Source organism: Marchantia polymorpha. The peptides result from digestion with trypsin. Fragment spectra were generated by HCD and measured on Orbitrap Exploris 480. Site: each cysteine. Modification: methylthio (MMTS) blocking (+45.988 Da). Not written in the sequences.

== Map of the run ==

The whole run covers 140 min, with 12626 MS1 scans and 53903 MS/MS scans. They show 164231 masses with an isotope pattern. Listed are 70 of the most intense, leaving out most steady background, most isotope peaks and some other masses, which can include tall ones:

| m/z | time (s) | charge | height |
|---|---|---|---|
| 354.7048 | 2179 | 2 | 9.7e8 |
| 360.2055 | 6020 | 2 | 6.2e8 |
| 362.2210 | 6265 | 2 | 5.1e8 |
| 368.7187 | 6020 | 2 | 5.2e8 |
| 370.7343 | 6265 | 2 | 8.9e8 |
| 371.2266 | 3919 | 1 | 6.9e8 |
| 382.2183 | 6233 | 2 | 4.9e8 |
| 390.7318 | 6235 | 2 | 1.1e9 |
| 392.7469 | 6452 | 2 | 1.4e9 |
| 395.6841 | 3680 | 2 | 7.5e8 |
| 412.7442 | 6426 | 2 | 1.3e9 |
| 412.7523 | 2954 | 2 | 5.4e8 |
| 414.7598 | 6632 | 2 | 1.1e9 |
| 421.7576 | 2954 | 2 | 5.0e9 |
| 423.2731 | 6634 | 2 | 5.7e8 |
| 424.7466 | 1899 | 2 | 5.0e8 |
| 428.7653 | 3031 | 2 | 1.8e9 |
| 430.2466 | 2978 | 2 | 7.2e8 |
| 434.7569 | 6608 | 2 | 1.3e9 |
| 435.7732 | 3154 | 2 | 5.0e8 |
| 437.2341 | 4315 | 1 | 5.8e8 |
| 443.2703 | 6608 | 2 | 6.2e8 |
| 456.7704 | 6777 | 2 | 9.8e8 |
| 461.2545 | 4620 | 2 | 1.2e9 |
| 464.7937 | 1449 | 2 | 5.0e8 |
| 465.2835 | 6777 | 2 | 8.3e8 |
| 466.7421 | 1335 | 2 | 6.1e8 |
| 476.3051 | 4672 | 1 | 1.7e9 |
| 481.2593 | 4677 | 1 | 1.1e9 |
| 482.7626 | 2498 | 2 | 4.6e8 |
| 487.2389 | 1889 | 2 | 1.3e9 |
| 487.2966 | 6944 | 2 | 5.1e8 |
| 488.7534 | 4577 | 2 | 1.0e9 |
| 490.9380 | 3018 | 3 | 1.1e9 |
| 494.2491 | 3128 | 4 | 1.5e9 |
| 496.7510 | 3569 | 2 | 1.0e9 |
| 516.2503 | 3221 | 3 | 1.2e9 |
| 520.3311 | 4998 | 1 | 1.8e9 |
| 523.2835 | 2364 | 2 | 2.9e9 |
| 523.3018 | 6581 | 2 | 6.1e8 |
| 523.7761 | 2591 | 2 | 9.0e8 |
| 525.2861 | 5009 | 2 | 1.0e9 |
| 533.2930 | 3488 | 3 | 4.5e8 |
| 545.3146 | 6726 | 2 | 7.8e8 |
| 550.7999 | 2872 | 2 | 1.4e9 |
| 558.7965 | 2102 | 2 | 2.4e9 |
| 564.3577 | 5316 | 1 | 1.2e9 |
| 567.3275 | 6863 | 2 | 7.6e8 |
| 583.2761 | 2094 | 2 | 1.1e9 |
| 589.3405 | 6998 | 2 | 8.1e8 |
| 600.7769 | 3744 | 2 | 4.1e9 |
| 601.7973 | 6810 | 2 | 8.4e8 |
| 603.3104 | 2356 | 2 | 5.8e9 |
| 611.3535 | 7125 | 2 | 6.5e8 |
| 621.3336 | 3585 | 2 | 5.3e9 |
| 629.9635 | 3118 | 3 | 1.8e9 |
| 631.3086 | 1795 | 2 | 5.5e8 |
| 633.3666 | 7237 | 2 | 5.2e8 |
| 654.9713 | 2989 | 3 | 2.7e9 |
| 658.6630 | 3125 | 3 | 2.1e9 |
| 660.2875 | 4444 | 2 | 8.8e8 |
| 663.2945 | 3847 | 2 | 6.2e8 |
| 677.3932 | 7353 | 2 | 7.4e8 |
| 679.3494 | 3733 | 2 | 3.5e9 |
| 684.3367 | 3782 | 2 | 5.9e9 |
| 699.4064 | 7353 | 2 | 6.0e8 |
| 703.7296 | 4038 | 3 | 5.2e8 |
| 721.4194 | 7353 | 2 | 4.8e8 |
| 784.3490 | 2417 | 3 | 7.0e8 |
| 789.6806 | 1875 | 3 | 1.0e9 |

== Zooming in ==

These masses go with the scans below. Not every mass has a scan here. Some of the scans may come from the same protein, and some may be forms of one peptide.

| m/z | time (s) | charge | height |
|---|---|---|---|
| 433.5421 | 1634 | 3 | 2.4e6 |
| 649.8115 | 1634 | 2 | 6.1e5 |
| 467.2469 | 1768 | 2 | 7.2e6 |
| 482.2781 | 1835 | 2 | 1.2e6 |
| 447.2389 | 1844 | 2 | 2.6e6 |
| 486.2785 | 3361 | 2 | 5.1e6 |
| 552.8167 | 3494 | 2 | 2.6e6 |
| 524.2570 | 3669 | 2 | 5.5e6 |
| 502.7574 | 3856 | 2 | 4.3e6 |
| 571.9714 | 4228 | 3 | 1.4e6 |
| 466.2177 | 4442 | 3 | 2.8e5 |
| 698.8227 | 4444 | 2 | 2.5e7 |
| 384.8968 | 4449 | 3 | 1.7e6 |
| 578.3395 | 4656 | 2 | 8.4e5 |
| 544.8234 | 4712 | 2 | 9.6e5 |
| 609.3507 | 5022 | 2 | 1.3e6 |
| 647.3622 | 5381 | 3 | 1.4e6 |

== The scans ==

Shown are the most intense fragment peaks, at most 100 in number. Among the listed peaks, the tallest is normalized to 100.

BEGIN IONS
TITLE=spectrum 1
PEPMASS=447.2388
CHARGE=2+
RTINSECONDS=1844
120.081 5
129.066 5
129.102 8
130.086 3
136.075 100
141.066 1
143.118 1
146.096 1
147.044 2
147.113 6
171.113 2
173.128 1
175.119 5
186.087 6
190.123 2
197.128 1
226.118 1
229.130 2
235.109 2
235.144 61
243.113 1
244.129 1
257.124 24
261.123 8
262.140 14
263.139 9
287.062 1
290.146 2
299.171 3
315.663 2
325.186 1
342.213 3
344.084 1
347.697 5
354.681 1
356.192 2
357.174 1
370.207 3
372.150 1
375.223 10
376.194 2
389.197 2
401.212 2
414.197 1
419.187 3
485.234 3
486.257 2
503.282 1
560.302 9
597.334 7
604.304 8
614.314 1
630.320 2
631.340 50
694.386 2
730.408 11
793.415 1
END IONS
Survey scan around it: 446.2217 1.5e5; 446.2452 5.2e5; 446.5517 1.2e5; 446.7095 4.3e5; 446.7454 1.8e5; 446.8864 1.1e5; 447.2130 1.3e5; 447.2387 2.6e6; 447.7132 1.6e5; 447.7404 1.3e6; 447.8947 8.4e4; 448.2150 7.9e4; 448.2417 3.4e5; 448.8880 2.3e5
Top candidate: YVAGQIDK - 99%
Protein: (S)-2-hydroxy-acid oxidase (Mp_1g01210, A0AAF6AK88)
What each peak is: 147.113 is y1 +K; 262.140 is y2 +D; 375.223 is y3 +I; 503.282 is y4 +Q; 560.302 is y5 +G; 631.340 is y6 +A; 730.408 is y7 +V; 263.139 is b2 +YV; 129.102 is y1-H2O; 130.086 is y1-NH3; 244.129 is y2-H2O; 486.257 is y4-NH3; 614.314 is y6-NH3; 235.144 is a2; 129.066 is int AG; 143.118 is int VA-CO; 171.113 is int VA; 186.087 is int GQ; 257.124 is int AGQ; 299.171 is int GQI; 356.192 is int VAGQ; 357.174 is int QID; 370.207 is int AGQI; 414.197 is int GQID; 136.075 is Imm-Y

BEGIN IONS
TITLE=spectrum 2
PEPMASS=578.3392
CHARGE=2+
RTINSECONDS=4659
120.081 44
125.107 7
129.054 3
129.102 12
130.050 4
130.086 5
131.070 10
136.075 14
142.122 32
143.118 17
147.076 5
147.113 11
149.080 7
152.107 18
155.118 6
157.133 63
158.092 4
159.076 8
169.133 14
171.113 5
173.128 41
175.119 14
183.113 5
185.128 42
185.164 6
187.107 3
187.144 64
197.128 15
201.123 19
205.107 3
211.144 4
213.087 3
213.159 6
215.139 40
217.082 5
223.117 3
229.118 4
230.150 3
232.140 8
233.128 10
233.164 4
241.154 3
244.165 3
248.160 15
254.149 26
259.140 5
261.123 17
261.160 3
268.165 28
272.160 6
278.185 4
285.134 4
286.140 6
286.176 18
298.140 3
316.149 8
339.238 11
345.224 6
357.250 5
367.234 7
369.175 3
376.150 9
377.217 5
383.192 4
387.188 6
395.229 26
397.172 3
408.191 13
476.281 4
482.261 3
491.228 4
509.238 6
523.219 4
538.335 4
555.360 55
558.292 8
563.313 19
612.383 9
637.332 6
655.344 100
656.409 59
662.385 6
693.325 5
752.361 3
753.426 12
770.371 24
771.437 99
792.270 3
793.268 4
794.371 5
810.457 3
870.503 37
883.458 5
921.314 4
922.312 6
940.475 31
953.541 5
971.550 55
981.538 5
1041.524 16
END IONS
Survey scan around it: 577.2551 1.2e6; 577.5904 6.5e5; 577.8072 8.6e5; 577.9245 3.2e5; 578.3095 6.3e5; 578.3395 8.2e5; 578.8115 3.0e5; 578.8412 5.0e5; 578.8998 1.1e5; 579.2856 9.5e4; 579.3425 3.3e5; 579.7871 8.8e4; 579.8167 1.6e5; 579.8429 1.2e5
Top candidate: ALTVDTPILGR - 99%
Protein: (S)-2-hydroxy-acid oxidase (Mp_1g01210, A0AAF6AK88)
What each peak is: 175.119 is y1 +R; 232.140 is y2 +G; 345.224 is y3 +L; 555.360 is y5 +PI; 278.185 is y5^2; 656.409 is y6 +T; 771.437 is y7 +D; 870.503 is y8 +V; 971.550 is y9 +T; 185.128 is b2 +AL; 286.176 is b3 +T; 158.092 is y1-NH3; 538.335 is y5-NH3; 753.426 is y7-H2O; 377.217 is y7-H2O^2; 953.541 is y9-H2O; 268.165 is b3-H2O; 367.234 is b4-H2O; 482.261 is b5-H2O; 157.133 is a2; 298.140 is int TVD-H2O; 316.149 is int TVD

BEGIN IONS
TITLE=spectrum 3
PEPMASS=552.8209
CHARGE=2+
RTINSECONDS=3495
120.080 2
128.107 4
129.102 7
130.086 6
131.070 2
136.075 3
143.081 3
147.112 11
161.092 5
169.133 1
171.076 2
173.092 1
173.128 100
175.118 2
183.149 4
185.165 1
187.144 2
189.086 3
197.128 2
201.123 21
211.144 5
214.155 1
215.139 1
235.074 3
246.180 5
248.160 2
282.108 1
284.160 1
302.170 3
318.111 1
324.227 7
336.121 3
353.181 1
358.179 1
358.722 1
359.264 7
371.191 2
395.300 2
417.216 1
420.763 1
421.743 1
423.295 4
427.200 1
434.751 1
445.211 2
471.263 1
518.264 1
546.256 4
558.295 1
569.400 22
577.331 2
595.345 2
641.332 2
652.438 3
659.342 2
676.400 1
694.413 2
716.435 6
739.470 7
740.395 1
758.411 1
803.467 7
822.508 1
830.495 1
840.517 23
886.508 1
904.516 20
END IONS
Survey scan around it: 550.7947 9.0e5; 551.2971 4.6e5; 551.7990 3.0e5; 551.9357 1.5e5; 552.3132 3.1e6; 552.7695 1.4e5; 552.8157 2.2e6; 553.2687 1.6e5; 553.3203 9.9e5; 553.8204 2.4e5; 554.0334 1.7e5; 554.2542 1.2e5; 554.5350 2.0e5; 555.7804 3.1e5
Top candidate: SITSM[Oxidation]PILVK - 99%
Protein: (S)-2-hydroxy-acid oxidase (Mp_1g01210, A0AAF6AK88)
What each peak is: 147.112 is y1 +K; 246.180 is y2 +V; 359.264 is y3 +L; 569.400 is y5 +PI; 716.435 is y6 +M[Oxidation]; 358.722 is y6^2; 803.467 is y7 +S; 904.516 is y8 +T; 201.123 is b2 +SI; 302.170 is b3 +T; 129.102 is y1-H2O; 130.086 is y1-NH3; 652.438 is y6-CH4SO; 739.470 is y7-CH4SO; 840.517 is y8-CH4SO; 886.508 is y8-H2O; 284.160 is b3-H2O; 371.191 is b4-H2O; 173.128 is a2; 161.092 is int TS-CO; 171.076 is int TS-H2O; 183.149 is int PI-CO; 187.144 is int IT-CO; 189.086 is int TS; 197.128 is int IT-H2O; 211.144 is int PI; 215.139 is int IT; 235.074 is int SM[Oxidation]; 318.111 is int TSM[Oxidation]-H2O; 324.227 is int PIL; 336.121 is int TSM[Oxidation]; 358.179 is int M[Oxidation]PI; 423.295 is int PILV; 445.211 is int SM[Oxidation]PI; 471.263 is int M[Oxidation]PIL

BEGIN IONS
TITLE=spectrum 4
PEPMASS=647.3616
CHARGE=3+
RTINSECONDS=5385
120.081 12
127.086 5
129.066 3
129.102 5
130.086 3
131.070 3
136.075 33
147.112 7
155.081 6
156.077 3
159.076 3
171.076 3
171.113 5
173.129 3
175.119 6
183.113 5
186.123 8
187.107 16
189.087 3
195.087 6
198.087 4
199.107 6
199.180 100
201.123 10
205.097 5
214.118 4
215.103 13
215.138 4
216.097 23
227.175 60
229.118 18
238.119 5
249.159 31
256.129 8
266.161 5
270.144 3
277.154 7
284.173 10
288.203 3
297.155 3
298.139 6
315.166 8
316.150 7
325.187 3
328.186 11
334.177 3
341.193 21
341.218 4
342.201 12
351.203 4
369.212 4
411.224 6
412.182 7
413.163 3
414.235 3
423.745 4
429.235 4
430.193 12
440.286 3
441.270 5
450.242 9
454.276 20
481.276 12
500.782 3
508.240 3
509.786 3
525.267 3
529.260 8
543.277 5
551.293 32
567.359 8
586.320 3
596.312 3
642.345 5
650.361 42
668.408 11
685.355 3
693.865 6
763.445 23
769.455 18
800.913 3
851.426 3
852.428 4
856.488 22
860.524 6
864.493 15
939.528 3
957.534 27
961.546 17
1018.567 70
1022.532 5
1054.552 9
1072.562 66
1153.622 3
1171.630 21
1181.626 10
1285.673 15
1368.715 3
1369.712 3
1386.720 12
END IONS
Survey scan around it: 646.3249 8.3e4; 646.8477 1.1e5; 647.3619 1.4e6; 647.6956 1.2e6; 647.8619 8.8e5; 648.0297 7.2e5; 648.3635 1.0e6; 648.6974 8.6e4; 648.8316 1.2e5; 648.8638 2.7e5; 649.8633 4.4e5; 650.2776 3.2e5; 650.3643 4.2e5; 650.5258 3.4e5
Top candidate: ILIDVTNVDTSTTILGHK - 99%
Protein: (S)-2-hydroxy-acid oxidase (Mp_1g01210, A0AAF6AK88)
What each peak is: 147.112 is y1 +K; 284.173 is y2 +H; 341.193 is y3 +G; 454.276 is y4 +L; 567.359 is y5 +I; 668.408 is y6 +T; 856.488 is y8 +ST; 957.534 is y9 +T; 1072.562 is y10 +D; 586.320 is y11^2 +V; 1285.673 is y12 +N; 1386.720 is y13 +T; 693.865 is y13^2; 800.913 is y15^2 +DV; 227.175 is b2 +IL; 129.102 is y1-H2O; 130.086 is y1-NH3; 266.161 is y2-H2O; 939.528 is y9-H2O; 1054.552 is y10-H2O; 1368.715 is y13-H2O; 685.355 is y13-NH3^2; 199.180 is a2; 171.076 is int TS-H2O; 171.113 is int LG; 173.129 is int VT-CO; 183.113 is int VT-H2O; 186.123 is int NV-CO; 187.107 is int DV-CO; 189.087 is int TS; 195.087 is int GH; 198.087 is int TN-H2O; 201.123 is int VT; 214.118 is int NV; 215.103 is int DV; 215.138 is int TI; 216.097 is int TN; 229.118 is int ID; 297.155 is int VTN-H2O; 298.139 is int DVT-H2O; 315.166 is int VTN; 316.150 is int DVT; 328.186 is int IDV; 342.201 is int LID; 414.235 is int VTNV; 429.235 is int IDVT; 430.193 is int DVTN; 441.270 is int LIDV; 1369.712 is y13-H2O isotope
Apparently also in the isolation window: LYGPTLVTGFAR [z=2] - 175.119 is y1; 277.154 is b2; 334.177 is b3; 551.293 is y5; 650.361 is y6; 763.445 is y7; 864.493 is y8; 961.546 is y9; 1018.567 is y10; 1181.626 is y11

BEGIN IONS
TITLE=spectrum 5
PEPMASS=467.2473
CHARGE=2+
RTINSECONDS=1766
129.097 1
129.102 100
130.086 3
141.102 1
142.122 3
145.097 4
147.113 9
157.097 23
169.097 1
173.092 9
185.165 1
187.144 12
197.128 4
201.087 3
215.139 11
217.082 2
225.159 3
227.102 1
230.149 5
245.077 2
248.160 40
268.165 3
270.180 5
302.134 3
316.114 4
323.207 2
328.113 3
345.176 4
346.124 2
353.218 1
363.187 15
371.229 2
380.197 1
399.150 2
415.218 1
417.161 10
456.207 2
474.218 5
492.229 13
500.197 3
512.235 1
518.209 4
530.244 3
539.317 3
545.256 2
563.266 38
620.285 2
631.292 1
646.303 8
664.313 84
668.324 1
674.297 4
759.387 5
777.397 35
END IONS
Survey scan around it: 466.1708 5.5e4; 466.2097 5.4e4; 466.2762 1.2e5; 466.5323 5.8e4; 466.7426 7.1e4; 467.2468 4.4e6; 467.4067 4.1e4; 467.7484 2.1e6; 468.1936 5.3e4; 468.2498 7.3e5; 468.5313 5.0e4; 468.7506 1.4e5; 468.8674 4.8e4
Top candidate: GVITAEDTK - 99%
Protein: (S)-2-hydroxy-acid oxidase (Mp_1g01210, A0AAF6AK88)
What each peak is: 147.113 is y1 +K; 248.160 is y2 +T; 363.187 is y3 +D; 492.229 is y4 +E; 563.266 is y5 +A; 664.313 is y6 +T; 777.397 is y7 +I; 157.097 is b2 +GV; 270.180 is b3 +I; 371.229 is b4 +T; 130.086 is y1-NH3; 230.149 is y2-H2O; 345.176 is y3-H2O; 474.218 is y4-H2O; 545.256 is y5-H2O; 646.303 is y6-H2O; 759.387 is y7-H2O; 380.197 is y7-H2O^2; 353.218 is b4-H2O; 668.324 is b7-H2O; 129.102 is a2; 145.097 is int TA-CO; 173.092 is int TA; 187.144 is int IT-CO; 197.128 is int IT-H2O; 201.087 is int AE; 215.139 is int IT; 217.082 is int DT; 245.077 is int ED; 302.134 is int TAE; 316.114 is int AED; 328.113 is int EDT-H2O; 346.124 is int EDT; 415.218 is int ITAE; 417.161 is int TAED

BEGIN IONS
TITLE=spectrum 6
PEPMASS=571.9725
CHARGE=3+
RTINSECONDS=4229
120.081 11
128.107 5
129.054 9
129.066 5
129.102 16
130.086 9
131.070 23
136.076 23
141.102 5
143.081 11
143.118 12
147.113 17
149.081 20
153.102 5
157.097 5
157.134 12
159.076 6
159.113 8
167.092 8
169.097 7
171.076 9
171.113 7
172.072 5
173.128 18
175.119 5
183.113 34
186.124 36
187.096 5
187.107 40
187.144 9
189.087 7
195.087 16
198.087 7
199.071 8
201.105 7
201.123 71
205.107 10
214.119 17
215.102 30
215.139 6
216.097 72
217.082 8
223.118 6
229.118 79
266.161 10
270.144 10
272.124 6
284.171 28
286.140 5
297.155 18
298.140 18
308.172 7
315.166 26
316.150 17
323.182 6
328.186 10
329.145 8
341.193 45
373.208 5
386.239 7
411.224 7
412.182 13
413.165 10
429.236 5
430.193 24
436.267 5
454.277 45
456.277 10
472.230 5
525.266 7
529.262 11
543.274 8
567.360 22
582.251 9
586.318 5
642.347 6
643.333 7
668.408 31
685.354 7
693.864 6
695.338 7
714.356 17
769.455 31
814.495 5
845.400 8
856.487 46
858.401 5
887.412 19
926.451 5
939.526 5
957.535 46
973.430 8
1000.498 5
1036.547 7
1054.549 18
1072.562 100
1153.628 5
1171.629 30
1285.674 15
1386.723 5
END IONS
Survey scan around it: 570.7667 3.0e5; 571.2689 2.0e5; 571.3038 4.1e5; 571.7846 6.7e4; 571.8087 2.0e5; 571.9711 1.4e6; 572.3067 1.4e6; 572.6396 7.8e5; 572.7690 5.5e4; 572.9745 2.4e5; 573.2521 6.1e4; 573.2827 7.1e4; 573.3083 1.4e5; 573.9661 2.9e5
Against scan 4, this peptide measures about 226.17 Da lighter. Recurring here: that scan's y6, y8, y9, y10, y11^2, y12, y13 and y13^2.
Top candidate: IDVTNVDTSTTILGHK - 99%
Protein: (S)-2-hydroxy-acid oxidase (Mp_1g01210, A0AAF6AK88)
What each peak is: 147.113 is y1 +K; 284.171 is y2 +H; 341.193 is y3 +G; 454.277 is y4 +L; 567.360 is y5 +I; 668.408 is y6 +T; 769.455 is y7 +T; 856.487 is y8 +S; 957.535 is y9 +T; 1072.562 is y10 +D; 1171.629 is y11 +V; 586.318 is y11^2; 1285.674 is y12 +N; 1386.723 is y13 +T; 693.864 is y13^2; 229.118 is b2 +ID; 328.186 is b3 +V; 429.236 is b4 +T; 543.274 is b5 +N; 642.347 is b6 +V; 129.102 is y1-H2O; 130.086 is y1-NH3; 266.161 is y2-H2O; 323.182 is y3-H2O; 436.267 is y4-H2O; 939.526 is y9-H2O; 1054.549 is y10-H2O; 1153.628 is y11-H2O; 685.354 is y13-NH3^2; 411.224 is b4-H2O; 525.266 is b5-H2O; 201.123 is a2; 143.118 is int LG-CO; 167.092 is int GH-CO; 171.076 is int TS-H2O; 171.113 is int LG; 186.124 is int NV-CO; 187.107 is int DV-CO; 187.144 is int TI-CO; 189.087 is int TS; 195.087 is int GH; 198.087 is int TN-H2O; 199.071 is int DT-H2O; 214.119 is int NV; 215.102 is int DV; 215.139 is int TI; 216.097 is int TN; 217.082 is int DT; 297.155 is int VTN-H2O; 298.140 is int DVT-H2O; 308.172 is int LGH; 315.166 is int VTN; 316.150 is int DVT; 329.145 is int NVD; 430.193 is int DVTN

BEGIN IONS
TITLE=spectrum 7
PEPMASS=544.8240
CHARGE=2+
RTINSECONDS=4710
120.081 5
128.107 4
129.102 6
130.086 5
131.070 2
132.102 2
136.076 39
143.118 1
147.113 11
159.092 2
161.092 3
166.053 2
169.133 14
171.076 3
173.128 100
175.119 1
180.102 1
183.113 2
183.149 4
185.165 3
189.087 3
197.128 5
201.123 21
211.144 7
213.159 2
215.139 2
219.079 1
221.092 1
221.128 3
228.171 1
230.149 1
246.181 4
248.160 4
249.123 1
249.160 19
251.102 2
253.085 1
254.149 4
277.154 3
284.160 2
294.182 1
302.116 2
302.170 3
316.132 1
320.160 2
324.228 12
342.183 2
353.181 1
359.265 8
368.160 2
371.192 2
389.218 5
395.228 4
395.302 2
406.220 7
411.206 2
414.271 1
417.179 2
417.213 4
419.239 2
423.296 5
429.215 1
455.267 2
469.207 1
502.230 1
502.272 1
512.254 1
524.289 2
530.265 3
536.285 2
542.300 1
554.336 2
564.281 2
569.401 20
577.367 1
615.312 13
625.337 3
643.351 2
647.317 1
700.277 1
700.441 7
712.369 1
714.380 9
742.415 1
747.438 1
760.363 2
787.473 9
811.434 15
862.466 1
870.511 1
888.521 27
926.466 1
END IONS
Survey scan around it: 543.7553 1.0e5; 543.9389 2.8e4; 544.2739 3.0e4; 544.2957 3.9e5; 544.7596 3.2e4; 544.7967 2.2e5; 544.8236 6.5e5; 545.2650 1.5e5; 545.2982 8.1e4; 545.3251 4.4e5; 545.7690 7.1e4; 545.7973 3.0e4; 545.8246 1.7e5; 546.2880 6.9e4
Relative to scan 3, this peptide measures about 15.99 Da lighter. The peaks in common include that scan's b2, b3, y1, y2, y3 and y5. Shifted by that mass: that scan's y6 to 700.441, y7 to 787.473, y8 to 888.521.
Top candidate: SITSMPILVK - 99%
Protein: (S)-2-hydroxy-acid oxidase (Mp_1g01210, A0AAF6AK88)
What each peak is: 147.113 is y1 +K; 246.181 is y2 +V; 359.265 is y3 +L; 569.401 is y5 +PI; 700.441 is y6 +M; 787.473 is y7 +S; 888.521 is y8 +T; 201.123 is b2 +SI; 302.170 is b3 +T; 129.102 is y1-H2O; 130.086 is y1-NH3; 228.171 is y2-H2O; 870.511 is y8-H2O; 183.113 is b2-H2O; 284.160 is b3-H2O; 371.192 is b4-H2O; 502.230 is b5-H2O; 712.369 is b7-H2O; 173.128 is a2; 161.092 is int TS-CO; 171.076 is int TS-H2O; 183.149 is int PI-CO; 185.165 is int LV-CO; 189.087 is int TS; 197.128 is int IT-H2O; 211.144 is int PI; 213.159 is int LV; 215.139 is int IT; 219.079 is int SM; 316.132 is int SMP; 324.228 is int PIL; 342.183 is int MPI; 417.179 is int TSMP; 423.296 is int PILV; 429.215 is int SMPI; 455.267 is int MPIL

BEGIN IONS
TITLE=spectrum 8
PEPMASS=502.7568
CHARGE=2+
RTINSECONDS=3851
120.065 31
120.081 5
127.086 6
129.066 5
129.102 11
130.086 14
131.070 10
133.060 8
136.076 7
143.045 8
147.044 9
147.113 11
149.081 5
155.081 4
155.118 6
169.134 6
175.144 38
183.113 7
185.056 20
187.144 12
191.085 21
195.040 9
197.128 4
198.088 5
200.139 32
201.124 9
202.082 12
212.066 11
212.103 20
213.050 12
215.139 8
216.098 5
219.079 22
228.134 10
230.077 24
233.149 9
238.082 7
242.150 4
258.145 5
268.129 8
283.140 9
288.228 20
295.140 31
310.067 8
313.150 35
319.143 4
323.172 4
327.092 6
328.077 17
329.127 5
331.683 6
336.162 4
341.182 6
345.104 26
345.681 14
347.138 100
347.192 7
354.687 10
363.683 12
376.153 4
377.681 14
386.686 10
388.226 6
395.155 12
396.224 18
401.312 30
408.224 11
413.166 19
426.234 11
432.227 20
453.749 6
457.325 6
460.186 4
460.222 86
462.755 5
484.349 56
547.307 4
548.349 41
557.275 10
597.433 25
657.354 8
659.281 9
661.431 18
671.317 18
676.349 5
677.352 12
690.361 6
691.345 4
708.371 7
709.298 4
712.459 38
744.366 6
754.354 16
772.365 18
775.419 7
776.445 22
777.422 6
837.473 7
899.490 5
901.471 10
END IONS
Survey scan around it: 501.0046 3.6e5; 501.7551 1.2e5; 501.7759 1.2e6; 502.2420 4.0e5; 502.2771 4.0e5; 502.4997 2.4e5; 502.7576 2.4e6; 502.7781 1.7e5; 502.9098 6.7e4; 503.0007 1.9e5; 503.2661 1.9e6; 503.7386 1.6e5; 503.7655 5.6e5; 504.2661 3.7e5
Top candidate: M[Oxidation]AQLPNTIT - 99%
Protein: (S)-2-hydroxy-acid oxidase (Mp_1g01210, A0AAF6AK88)
What each peak is: 120.065 is y1 +T; 233.149 is y2 +I; 219.079 is b2 +M[Oxidation]A; 347.138 is b3 +Q; 460.222 is b4 +L; 557.275 is b5 +P; 671.317 is b6 +N; 772.365 is b7 +T; 215.139 is y2-H2O; 155.081 is b2-CH4SO; 283.140 is b3-CH4SO; 329.127 is b3-H2O; 396.224 is b4-CH4SO; 708.371 is b7-CH4SO; 754.354 is b7-H2O; 191.085 is a2; 319.143 is a3; 432.227 is a4; 744.366 is a7; 295.140 is int PNT-H2O; 313.150 is int PNT; 426.234 is int LPNT

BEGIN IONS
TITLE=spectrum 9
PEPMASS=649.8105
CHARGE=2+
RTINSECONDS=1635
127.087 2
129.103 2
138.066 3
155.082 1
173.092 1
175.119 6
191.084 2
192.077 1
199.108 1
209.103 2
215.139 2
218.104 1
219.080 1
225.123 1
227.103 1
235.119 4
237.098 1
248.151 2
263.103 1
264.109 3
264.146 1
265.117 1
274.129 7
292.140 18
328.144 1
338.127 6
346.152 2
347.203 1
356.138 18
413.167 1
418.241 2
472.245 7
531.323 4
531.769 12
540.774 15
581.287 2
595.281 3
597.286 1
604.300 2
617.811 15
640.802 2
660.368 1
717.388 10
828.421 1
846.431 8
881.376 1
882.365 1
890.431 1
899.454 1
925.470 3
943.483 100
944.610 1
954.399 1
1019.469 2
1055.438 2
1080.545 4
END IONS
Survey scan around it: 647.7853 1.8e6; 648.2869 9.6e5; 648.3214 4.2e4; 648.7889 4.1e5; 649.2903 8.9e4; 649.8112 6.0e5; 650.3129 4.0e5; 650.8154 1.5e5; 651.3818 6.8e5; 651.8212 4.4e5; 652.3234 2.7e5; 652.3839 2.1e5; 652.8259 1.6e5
Top candidate: M[Oxidation]AHPEGELATAR - 99%
Protein: (S)-2-hydroxy-acid oxidase (Mp_1g01210, A0AAF6AK88)
What each peak is: 175.119 is y1 +R; 347.203 is y3 +TA; 418.241 is y4 +A; 531.323 is y5 +L; 660.368 is y6 +E; 717.388 is y7 +G; 846.431 is y8 +E; 943.483 is y9 +P; 472.245 is y9^2; 1080.545 is y10 +H; 540.774 is y10^2; 219.080 is b2 +M[Oxidation]A; 356.138 is b3 +H; 881.376 is b8; 828.421 is y8-H2O; 925.470 is y9-H2O; 531.769 is y10-H2O^2; 155.082 is b2-CH4SO; 292.140 is b3-CH4SO; 338.127 is b3-H2O; 191.084 is a2; 328.144 is a3; 617.811 is parent-CH4SO^2; 640.802 is parent-H2O^2; 173.092 is int AT; 199.108 is int PE-CO; 209.103 is int AH; 227.103 is int PE; 235.119 is int HP; 413.167 is int PEGE; 597.286 is int PEGELA

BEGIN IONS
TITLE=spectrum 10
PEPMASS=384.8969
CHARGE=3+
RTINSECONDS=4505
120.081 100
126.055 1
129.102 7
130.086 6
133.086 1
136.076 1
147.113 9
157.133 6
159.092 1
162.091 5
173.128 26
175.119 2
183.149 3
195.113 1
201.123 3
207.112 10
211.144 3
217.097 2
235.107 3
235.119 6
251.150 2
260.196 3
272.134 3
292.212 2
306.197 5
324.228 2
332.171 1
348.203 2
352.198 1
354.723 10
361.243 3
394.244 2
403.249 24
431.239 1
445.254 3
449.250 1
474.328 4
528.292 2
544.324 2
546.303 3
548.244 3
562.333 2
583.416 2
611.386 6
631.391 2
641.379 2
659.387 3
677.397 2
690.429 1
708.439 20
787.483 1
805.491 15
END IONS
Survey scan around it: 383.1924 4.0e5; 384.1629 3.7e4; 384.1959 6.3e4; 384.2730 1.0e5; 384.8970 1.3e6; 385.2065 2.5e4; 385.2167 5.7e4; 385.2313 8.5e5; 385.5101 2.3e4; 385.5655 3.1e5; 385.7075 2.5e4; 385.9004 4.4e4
Top candidate: FSLPPHLTLK - 99%
Protein: (S)-2-hydroxy-acid oxidase (Mp_1g01210, A0AAF6AK88)
What each peak is: 147.113 is y1 +K; 260.196 is y2 +L; 361.243 is y3 +T; 474.328 is y4 +L; 611.386 is y5 +H; 306.197 is y5^2; 708.439 is y6 +P; 354.723 is y6^2; 805.491 is y7 +P; 403.249 is y7^2; 235.107 is b2 +FS; 129.102 is y1-H2O; 130.086 is y1-NH3; 690.429 is y6-H2O; 787.483 is y7-H2O; 394.244 is y7-H2O^2; 217.097 is b2-H2O; 207.112 is a2; 173.128 is int SL-CO; 183.149 is int LP-CO; 195.113 is int PP; 201.123 is int SL; 211.144 is int LP; 235.119 is int PH; 251.150 is int HL; 332.171 is int PPH; 348.203 is int PHL; 352.198 is int HLT; 445.254 is int LPPH; 449.250 is int PHLT; 546.303 is int PPHLT; 562.333 is int PHLTL; 659.387 is int PPHLTL; 120.081 is Imm-F

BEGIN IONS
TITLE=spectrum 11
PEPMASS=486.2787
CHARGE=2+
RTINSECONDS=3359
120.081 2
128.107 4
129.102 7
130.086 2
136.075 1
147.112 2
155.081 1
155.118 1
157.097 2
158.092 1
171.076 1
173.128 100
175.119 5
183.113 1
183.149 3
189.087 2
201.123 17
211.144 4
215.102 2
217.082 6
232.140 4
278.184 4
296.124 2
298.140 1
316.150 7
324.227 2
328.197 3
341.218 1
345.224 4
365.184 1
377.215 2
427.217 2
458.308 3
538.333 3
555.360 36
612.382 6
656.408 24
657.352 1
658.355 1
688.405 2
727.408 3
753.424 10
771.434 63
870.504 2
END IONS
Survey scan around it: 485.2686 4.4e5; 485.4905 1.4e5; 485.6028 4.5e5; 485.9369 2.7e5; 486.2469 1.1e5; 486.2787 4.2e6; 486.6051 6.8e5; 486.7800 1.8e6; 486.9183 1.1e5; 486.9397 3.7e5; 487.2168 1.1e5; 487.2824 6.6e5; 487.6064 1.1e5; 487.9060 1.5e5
Relative to scan 2, this peptide measures about 184.12 Da lighter. Recurring here: scan 2's y1, y2, y3, y5, y5^2, y6, y7 and y8.
Top candidate: TVDTPILGR - 99%
Protein: (S)-2-hydroxy-acid oxidase (Mp_1g01210, A0AAF6AK88)
What each peak is: 175.119 is y1 +R; 232.140 is y2 +G; 345.224 is y3 +L; 458.308 is y4 +I; 555.360 is y5 +P; 278.184 is y5^2; 656.408 is y6 +T; 771.434 is y7 +D; 870.504 is y8 +V; 201.123 is b2 +TV; 316.150 is b3 +D; 158.092 is y1-NH3; 328.197 is y3-NH3; 538.333 is y5-NH3; 753.424 is y7-H2O; 377.215 is y7-H2O^2; 183.113 is b2-H2O; 298.140 is b3-H2O; 173.128 is a2; 183.149 is int PI-CO; 189.087 is int DT-CO; 211.144 is int PI; 215.102 is int VD; 217.082 is int DT; 324.227 is int PIL; 427.217 is int DTPI

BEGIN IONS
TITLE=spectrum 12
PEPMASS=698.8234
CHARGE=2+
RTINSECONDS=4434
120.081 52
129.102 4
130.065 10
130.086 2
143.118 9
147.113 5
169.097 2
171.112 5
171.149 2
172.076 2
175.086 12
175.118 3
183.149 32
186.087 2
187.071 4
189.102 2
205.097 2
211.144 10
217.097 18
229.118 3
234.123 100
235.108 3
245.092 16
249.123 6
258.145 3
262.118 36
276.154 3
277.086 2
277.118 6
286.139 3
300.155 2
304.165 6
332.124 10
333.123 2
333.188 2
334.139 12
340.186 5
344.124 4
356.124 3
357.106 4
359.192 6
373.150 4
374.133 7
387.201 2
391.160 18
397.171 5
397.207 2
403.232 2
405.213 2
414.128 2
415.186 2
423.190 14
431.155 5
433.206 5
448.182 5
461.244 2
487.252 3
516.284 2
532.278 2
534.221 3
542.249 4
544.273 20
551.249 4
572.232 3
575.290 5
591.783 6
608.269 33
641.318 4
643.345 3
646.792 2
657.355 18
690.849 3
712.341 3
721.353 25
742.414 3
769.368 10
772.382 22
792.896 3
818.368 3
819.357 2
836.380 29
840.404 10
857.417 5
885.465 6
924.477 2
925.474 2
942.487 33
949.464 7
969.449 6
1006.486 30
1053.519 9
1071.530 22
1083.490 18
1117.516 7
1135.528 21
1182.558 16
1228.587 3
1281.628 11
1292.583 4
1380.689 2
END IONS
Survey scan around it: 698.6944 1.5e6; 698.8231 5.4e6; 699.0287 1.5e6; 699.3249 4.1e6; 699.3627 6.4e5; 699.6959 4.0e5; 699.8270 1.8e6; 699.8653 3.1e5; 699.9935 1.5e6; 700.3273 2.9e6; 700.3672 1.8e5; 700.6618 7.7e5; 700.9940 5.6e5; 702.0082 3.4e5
Top candidate: NFEGLDLGQM[Oxidation]EK - 99%
Protein: (S)-2-hydroxy-acid oxidase (Mp_1g01210, A0AAF6AK88)
What each peak is: 147.113 is y1 +K; 276.154 is y2 +E; 423.190 is y3 +M[Oxidation]; 551.249 is y4 +Q; 608.269 is y5 +G; 721.353 is y6 +L; 836.380 is y7 +D; 949.464 is y8 +L; 1006.486 is y9 +G; 1135.528 is y10 +E; 262.118 is b2 +NF; 391.160 is b3 +E; 448.182 is b4 +G; 129.102 is y1-H2O; 130.086 is y1-NH3; 258.145 is y2-H2O; 359.192 is y3-CH4SO; 487.252 is y4-CH4SO; 534.221 is y4-NH3; 544.273 is y5-CH4SO; 657.355 is y6-CH4SO; 772.382 is y7-CH4SO; 818.368 is y7-H2O; 819.357 is y7-NH3; 885.465 is y8-CH4SO; 942.487 is y9-CH4SO; 1071.530 is y10-CH4SO; 1117.516 is y10-H2O; 245.092 is b2-NH3; 373.150 is b3-H2O; 374.133 is b3-NH3; 431.155 is b4-NH3; 234.123 is a2; 186.087 is int GQ; 187.071 is int EG; 229.118 is int LD; 249.123 is int FE-CO; 277.086 is int M[Oxidation]E; 277.118 is int FE; 286.139 is int GLD; 300.155 is int EGL; 333.123 is int GQM[Oxidation]; 334.139 is int FEG; 120.081 is Imm-F
Apparently also in the isolation window: VAPIEGFVVVNEAGHNQGTR [z=3] - 171.112 is b2; 175.118 is y1; 333.188 is y3; 461.244 is y4; 575.290 is y5; 769.368 is y7; 840.404 is y8; 969.449 is y9; 1083.490 is y10; 1182.558 is y11; 1281.628 is y12; 1380.689 is y13

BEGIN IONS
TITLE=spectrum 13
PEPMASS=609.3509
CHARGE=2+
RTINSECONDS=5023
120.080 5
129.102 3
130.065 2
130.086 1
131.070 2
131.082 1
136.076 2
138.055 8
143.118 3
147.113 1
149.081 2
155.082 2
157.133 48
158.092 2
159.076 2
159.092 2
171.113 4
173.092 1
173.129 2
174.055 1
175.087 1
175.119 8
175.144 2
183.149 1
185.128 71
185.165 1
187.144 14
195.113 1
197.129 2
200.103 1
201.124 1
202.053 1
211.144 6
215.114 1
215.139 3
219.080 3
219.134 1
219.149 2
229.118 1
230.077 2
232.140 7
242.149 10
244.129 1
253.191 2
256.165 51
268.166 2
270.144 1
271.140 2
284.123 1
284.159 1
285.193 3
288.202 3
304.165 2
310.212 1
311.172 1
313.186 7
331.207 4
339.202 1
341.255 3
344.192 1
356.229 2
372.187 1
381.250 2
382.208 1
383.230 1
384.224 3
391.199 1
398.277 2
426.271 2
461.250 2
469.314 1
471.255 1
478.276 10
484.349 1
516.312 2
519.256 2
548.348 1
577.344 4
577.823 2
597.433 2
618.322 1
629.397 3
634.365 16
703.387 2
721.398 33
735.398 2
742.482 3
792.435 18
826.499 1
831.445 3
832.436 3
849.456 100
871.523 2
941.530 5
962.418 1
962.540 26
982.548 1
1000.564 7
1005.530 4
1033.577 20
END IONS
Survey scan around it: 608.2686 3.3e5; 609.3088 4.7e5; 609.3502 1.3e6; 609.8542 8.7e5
Top candidate: ALALGASGVFVGR - 99%
Protein: (S)-2-hydroxy-acid oxidase (Mp_1g01210, A0AAF6AK88)
What each peak is: 175.119 is y1 +R; 232.140 is y2 +G; 331.207 is y3 +V; 478.276 is y4 +F; 577.344 is y5 +V; 634.365 is y6 +G; 721.398 is y7 +S; 792.435 is y8 +A; 849.456 is y9 +G; 962.540 is y10 +L; 1033.577 is y11 +A; 185.128 is b2 +AL; 256.165 is b3 +A; 426.271 is b5 +LG; 158.092 is y1-NH3; 215.114 is y2-NH3; 461.250 is y4-NH3; 703.387 is y7-H2O; 831.445 is y9-H2O; 832.436 is y9-NH3; 157.133 is a2; 398.277 is a5; 131.082 is int AS-CO; 143.118 is int LG-CO; 159.076 is int AS; 171.113 is int LG; 242.149 is int ALG; 244.129 is int SGV; 304.165 is int GVF; 313.186 is int ALGA; 391.199 is int SGVF; 120.080 is Imm-F

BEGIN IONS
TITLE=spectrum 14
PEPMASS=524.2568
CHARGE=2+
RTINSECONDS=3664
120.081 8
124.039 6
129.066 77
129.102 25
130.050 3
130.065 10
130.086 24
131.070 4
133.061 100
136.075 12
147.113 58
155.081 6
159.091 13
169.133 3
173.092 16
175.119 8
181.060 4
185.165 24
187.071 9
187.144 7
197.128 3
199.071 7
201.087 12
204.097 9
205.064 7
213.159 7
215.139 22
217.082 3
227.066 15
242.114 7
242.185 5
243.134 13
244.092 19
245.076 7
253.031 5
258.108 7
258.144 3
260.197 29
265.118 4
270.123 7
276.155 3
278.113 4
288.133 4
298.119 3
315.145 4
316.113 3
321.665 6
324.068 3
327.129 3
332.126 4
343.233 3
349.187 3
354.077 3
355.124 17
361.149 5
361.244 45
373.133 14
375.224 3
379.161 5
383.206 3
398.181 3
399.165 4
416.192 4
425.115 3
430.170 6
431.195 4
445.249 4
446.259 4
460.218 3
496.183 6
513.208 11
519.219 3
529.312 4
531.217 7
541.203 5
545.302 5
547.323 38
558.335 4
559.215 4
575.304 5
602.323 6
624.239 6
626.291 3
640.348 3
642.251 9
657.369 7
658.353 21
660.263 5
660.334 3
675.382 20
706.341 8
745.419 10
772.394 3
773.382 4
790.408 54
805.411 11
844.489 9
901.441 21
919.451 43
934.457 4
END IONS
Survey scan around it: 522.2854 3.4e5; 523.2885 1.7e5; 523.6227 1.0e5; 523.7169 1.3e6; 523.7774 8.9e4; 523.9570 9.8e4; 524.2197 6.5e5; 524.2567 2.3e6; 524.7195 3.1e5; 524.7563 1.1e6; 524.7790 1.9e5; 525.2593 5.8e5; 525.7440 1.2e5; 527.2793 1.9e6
Top candidate: GAEDQWTLK - 99%
Protein: (S)-2-hydroxy-acid oxidase (Mp_1g01210, A0AAF6AK88)
What each peak is: 147.113 is y1 +K; 260.197 is y2 +L; 361.244 is y3 +T; 547.323 is y4 +W; 675.382 is y5 +Q; 790.408 is y6 +D; 919.451 is y7 +E; 129.066 is b2 +GA; 258.108 is b3 +E; 373.133 is b4 +D; 129.102 is y1-H2O; 130.086 is y1-NH3; 242.185 is y2-H2O; 343.233 is y3-H2O; 529.312 is y4-H2O; 657.369 is y5-H2O; 658.353 is y5-NH3; 772.394 is y6-H2O; 773.382 is y6-NH3; 901.441 is y7-H2O; 355.124 is b4-H2O; 173.092 is int AE-CO; 187.144 is int TL-CO; 197.128 is int TL-H2O; 201.087 is int AE; 215.139 is int TL; 217.082 is int ED-CO; 227.066 is int ED-H2O; 244.092 is int DQ; 245.076 is int ED; 270.123 is int WT-H2O; 288.133 is int WT; 315.145 is int QW; 316.113 is int AED; 398.181 is int QWT-H2O; 416.192 is int QWT; 430.170 is int DQW; 531.217 is int DQWT; 559.215 is int EDQW; 159.091 is Imm-W

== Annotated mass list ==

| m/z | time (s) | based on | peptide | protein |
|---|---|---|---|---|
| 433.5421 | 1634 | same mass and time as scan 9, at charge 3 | M[Oxidation]AHPEGELATAR | (S)-2-hydroxy-acid oxidase (A0AAF6AK88) |
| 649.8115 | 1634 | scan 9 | M[Oxidation]AHPEGELATAR | (S)-2-hydroxy-acid oxidase (A0AAF6AK88) |
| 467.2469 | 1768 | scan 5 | GVITAEDTK | (S)-2-hydroxy-acid oxidase (A0AAF6AK88) |
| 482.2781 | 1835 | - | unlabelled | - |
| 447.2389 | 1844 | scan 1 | YVAGQIDK | (S)-2-hydroxy-acid oxidase (A0AAF6AK88) |
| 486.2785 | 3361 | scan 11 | TVDTPILGR | (S)-2-hydroxy-acid oxidase (A0AAF6AK88) |
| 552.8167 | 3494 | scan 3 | SITSM[Oxidation]PILVK | (S)-2-hydroxy-acid oxidase (A0AAF6AK88) |
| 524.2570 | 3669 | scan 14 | GAEDQWTLK | (S)-2-hydroxy-acid oxidase (A0AAF6AK88) |
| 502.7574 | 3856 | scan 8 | M[Oxidation]AQLPNTIT | (S)-2-hydroxy-acid oxidase (A0AAF6AK88) |
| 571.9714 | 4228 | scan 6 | IDVTNVDTSTTILGHK | (S)-2-hydroxy-acid oxidase (A0AAF6AK88) |
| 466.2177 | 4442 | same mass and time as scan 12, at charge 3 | NFEGLDLGQM[Oxidation]EK | (S)-2-hydroxy-acid oxidase (A0AAF6AK88) |
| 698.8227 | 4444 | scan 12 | NFEGLDLGQM[Oxidation]EK | (S)-2-hydroxy-acid oxidase (A0AAF6AK88) |
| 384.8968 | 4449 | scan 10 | FSLPPHLTLK | (S)-2-hydroxy-acid oxidase (A0AAF6AK88) |
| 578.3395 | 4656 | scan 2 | ALTVDTPILGR | (S)-2-hydroxy-acid oxidase (A0AAF6AK88) |
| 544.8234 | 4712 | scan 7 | SITSMPILVK | (S)-2-hydroxy-acid oxidase (A0AAF6AK88) |
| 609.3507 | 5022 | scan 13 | ALALGASGVFVGR | (S)-2-hydroxy-acid oxidase (A0AAF6AK88) |
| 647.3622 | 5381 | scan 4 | ILIDVTNVDTSTTILGHK | (S)-2-hydroxy-acid oxidase (A0AAF6AK88) |

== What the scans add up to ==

- Scans 1, 2, 3, 4, 5, 6, 7, 8, 9, 10, 11, 12, 13 and 14: 13 peptides of (S)-2-hydroxy-acid oxidase (Mp_1g01210, A0AAF6AK88). These scans cover residues 33-41, 56-73, 88-99, 158-168, 177-198, 207-214, 226-244, 302-314 and 366-374 of its 378 residues.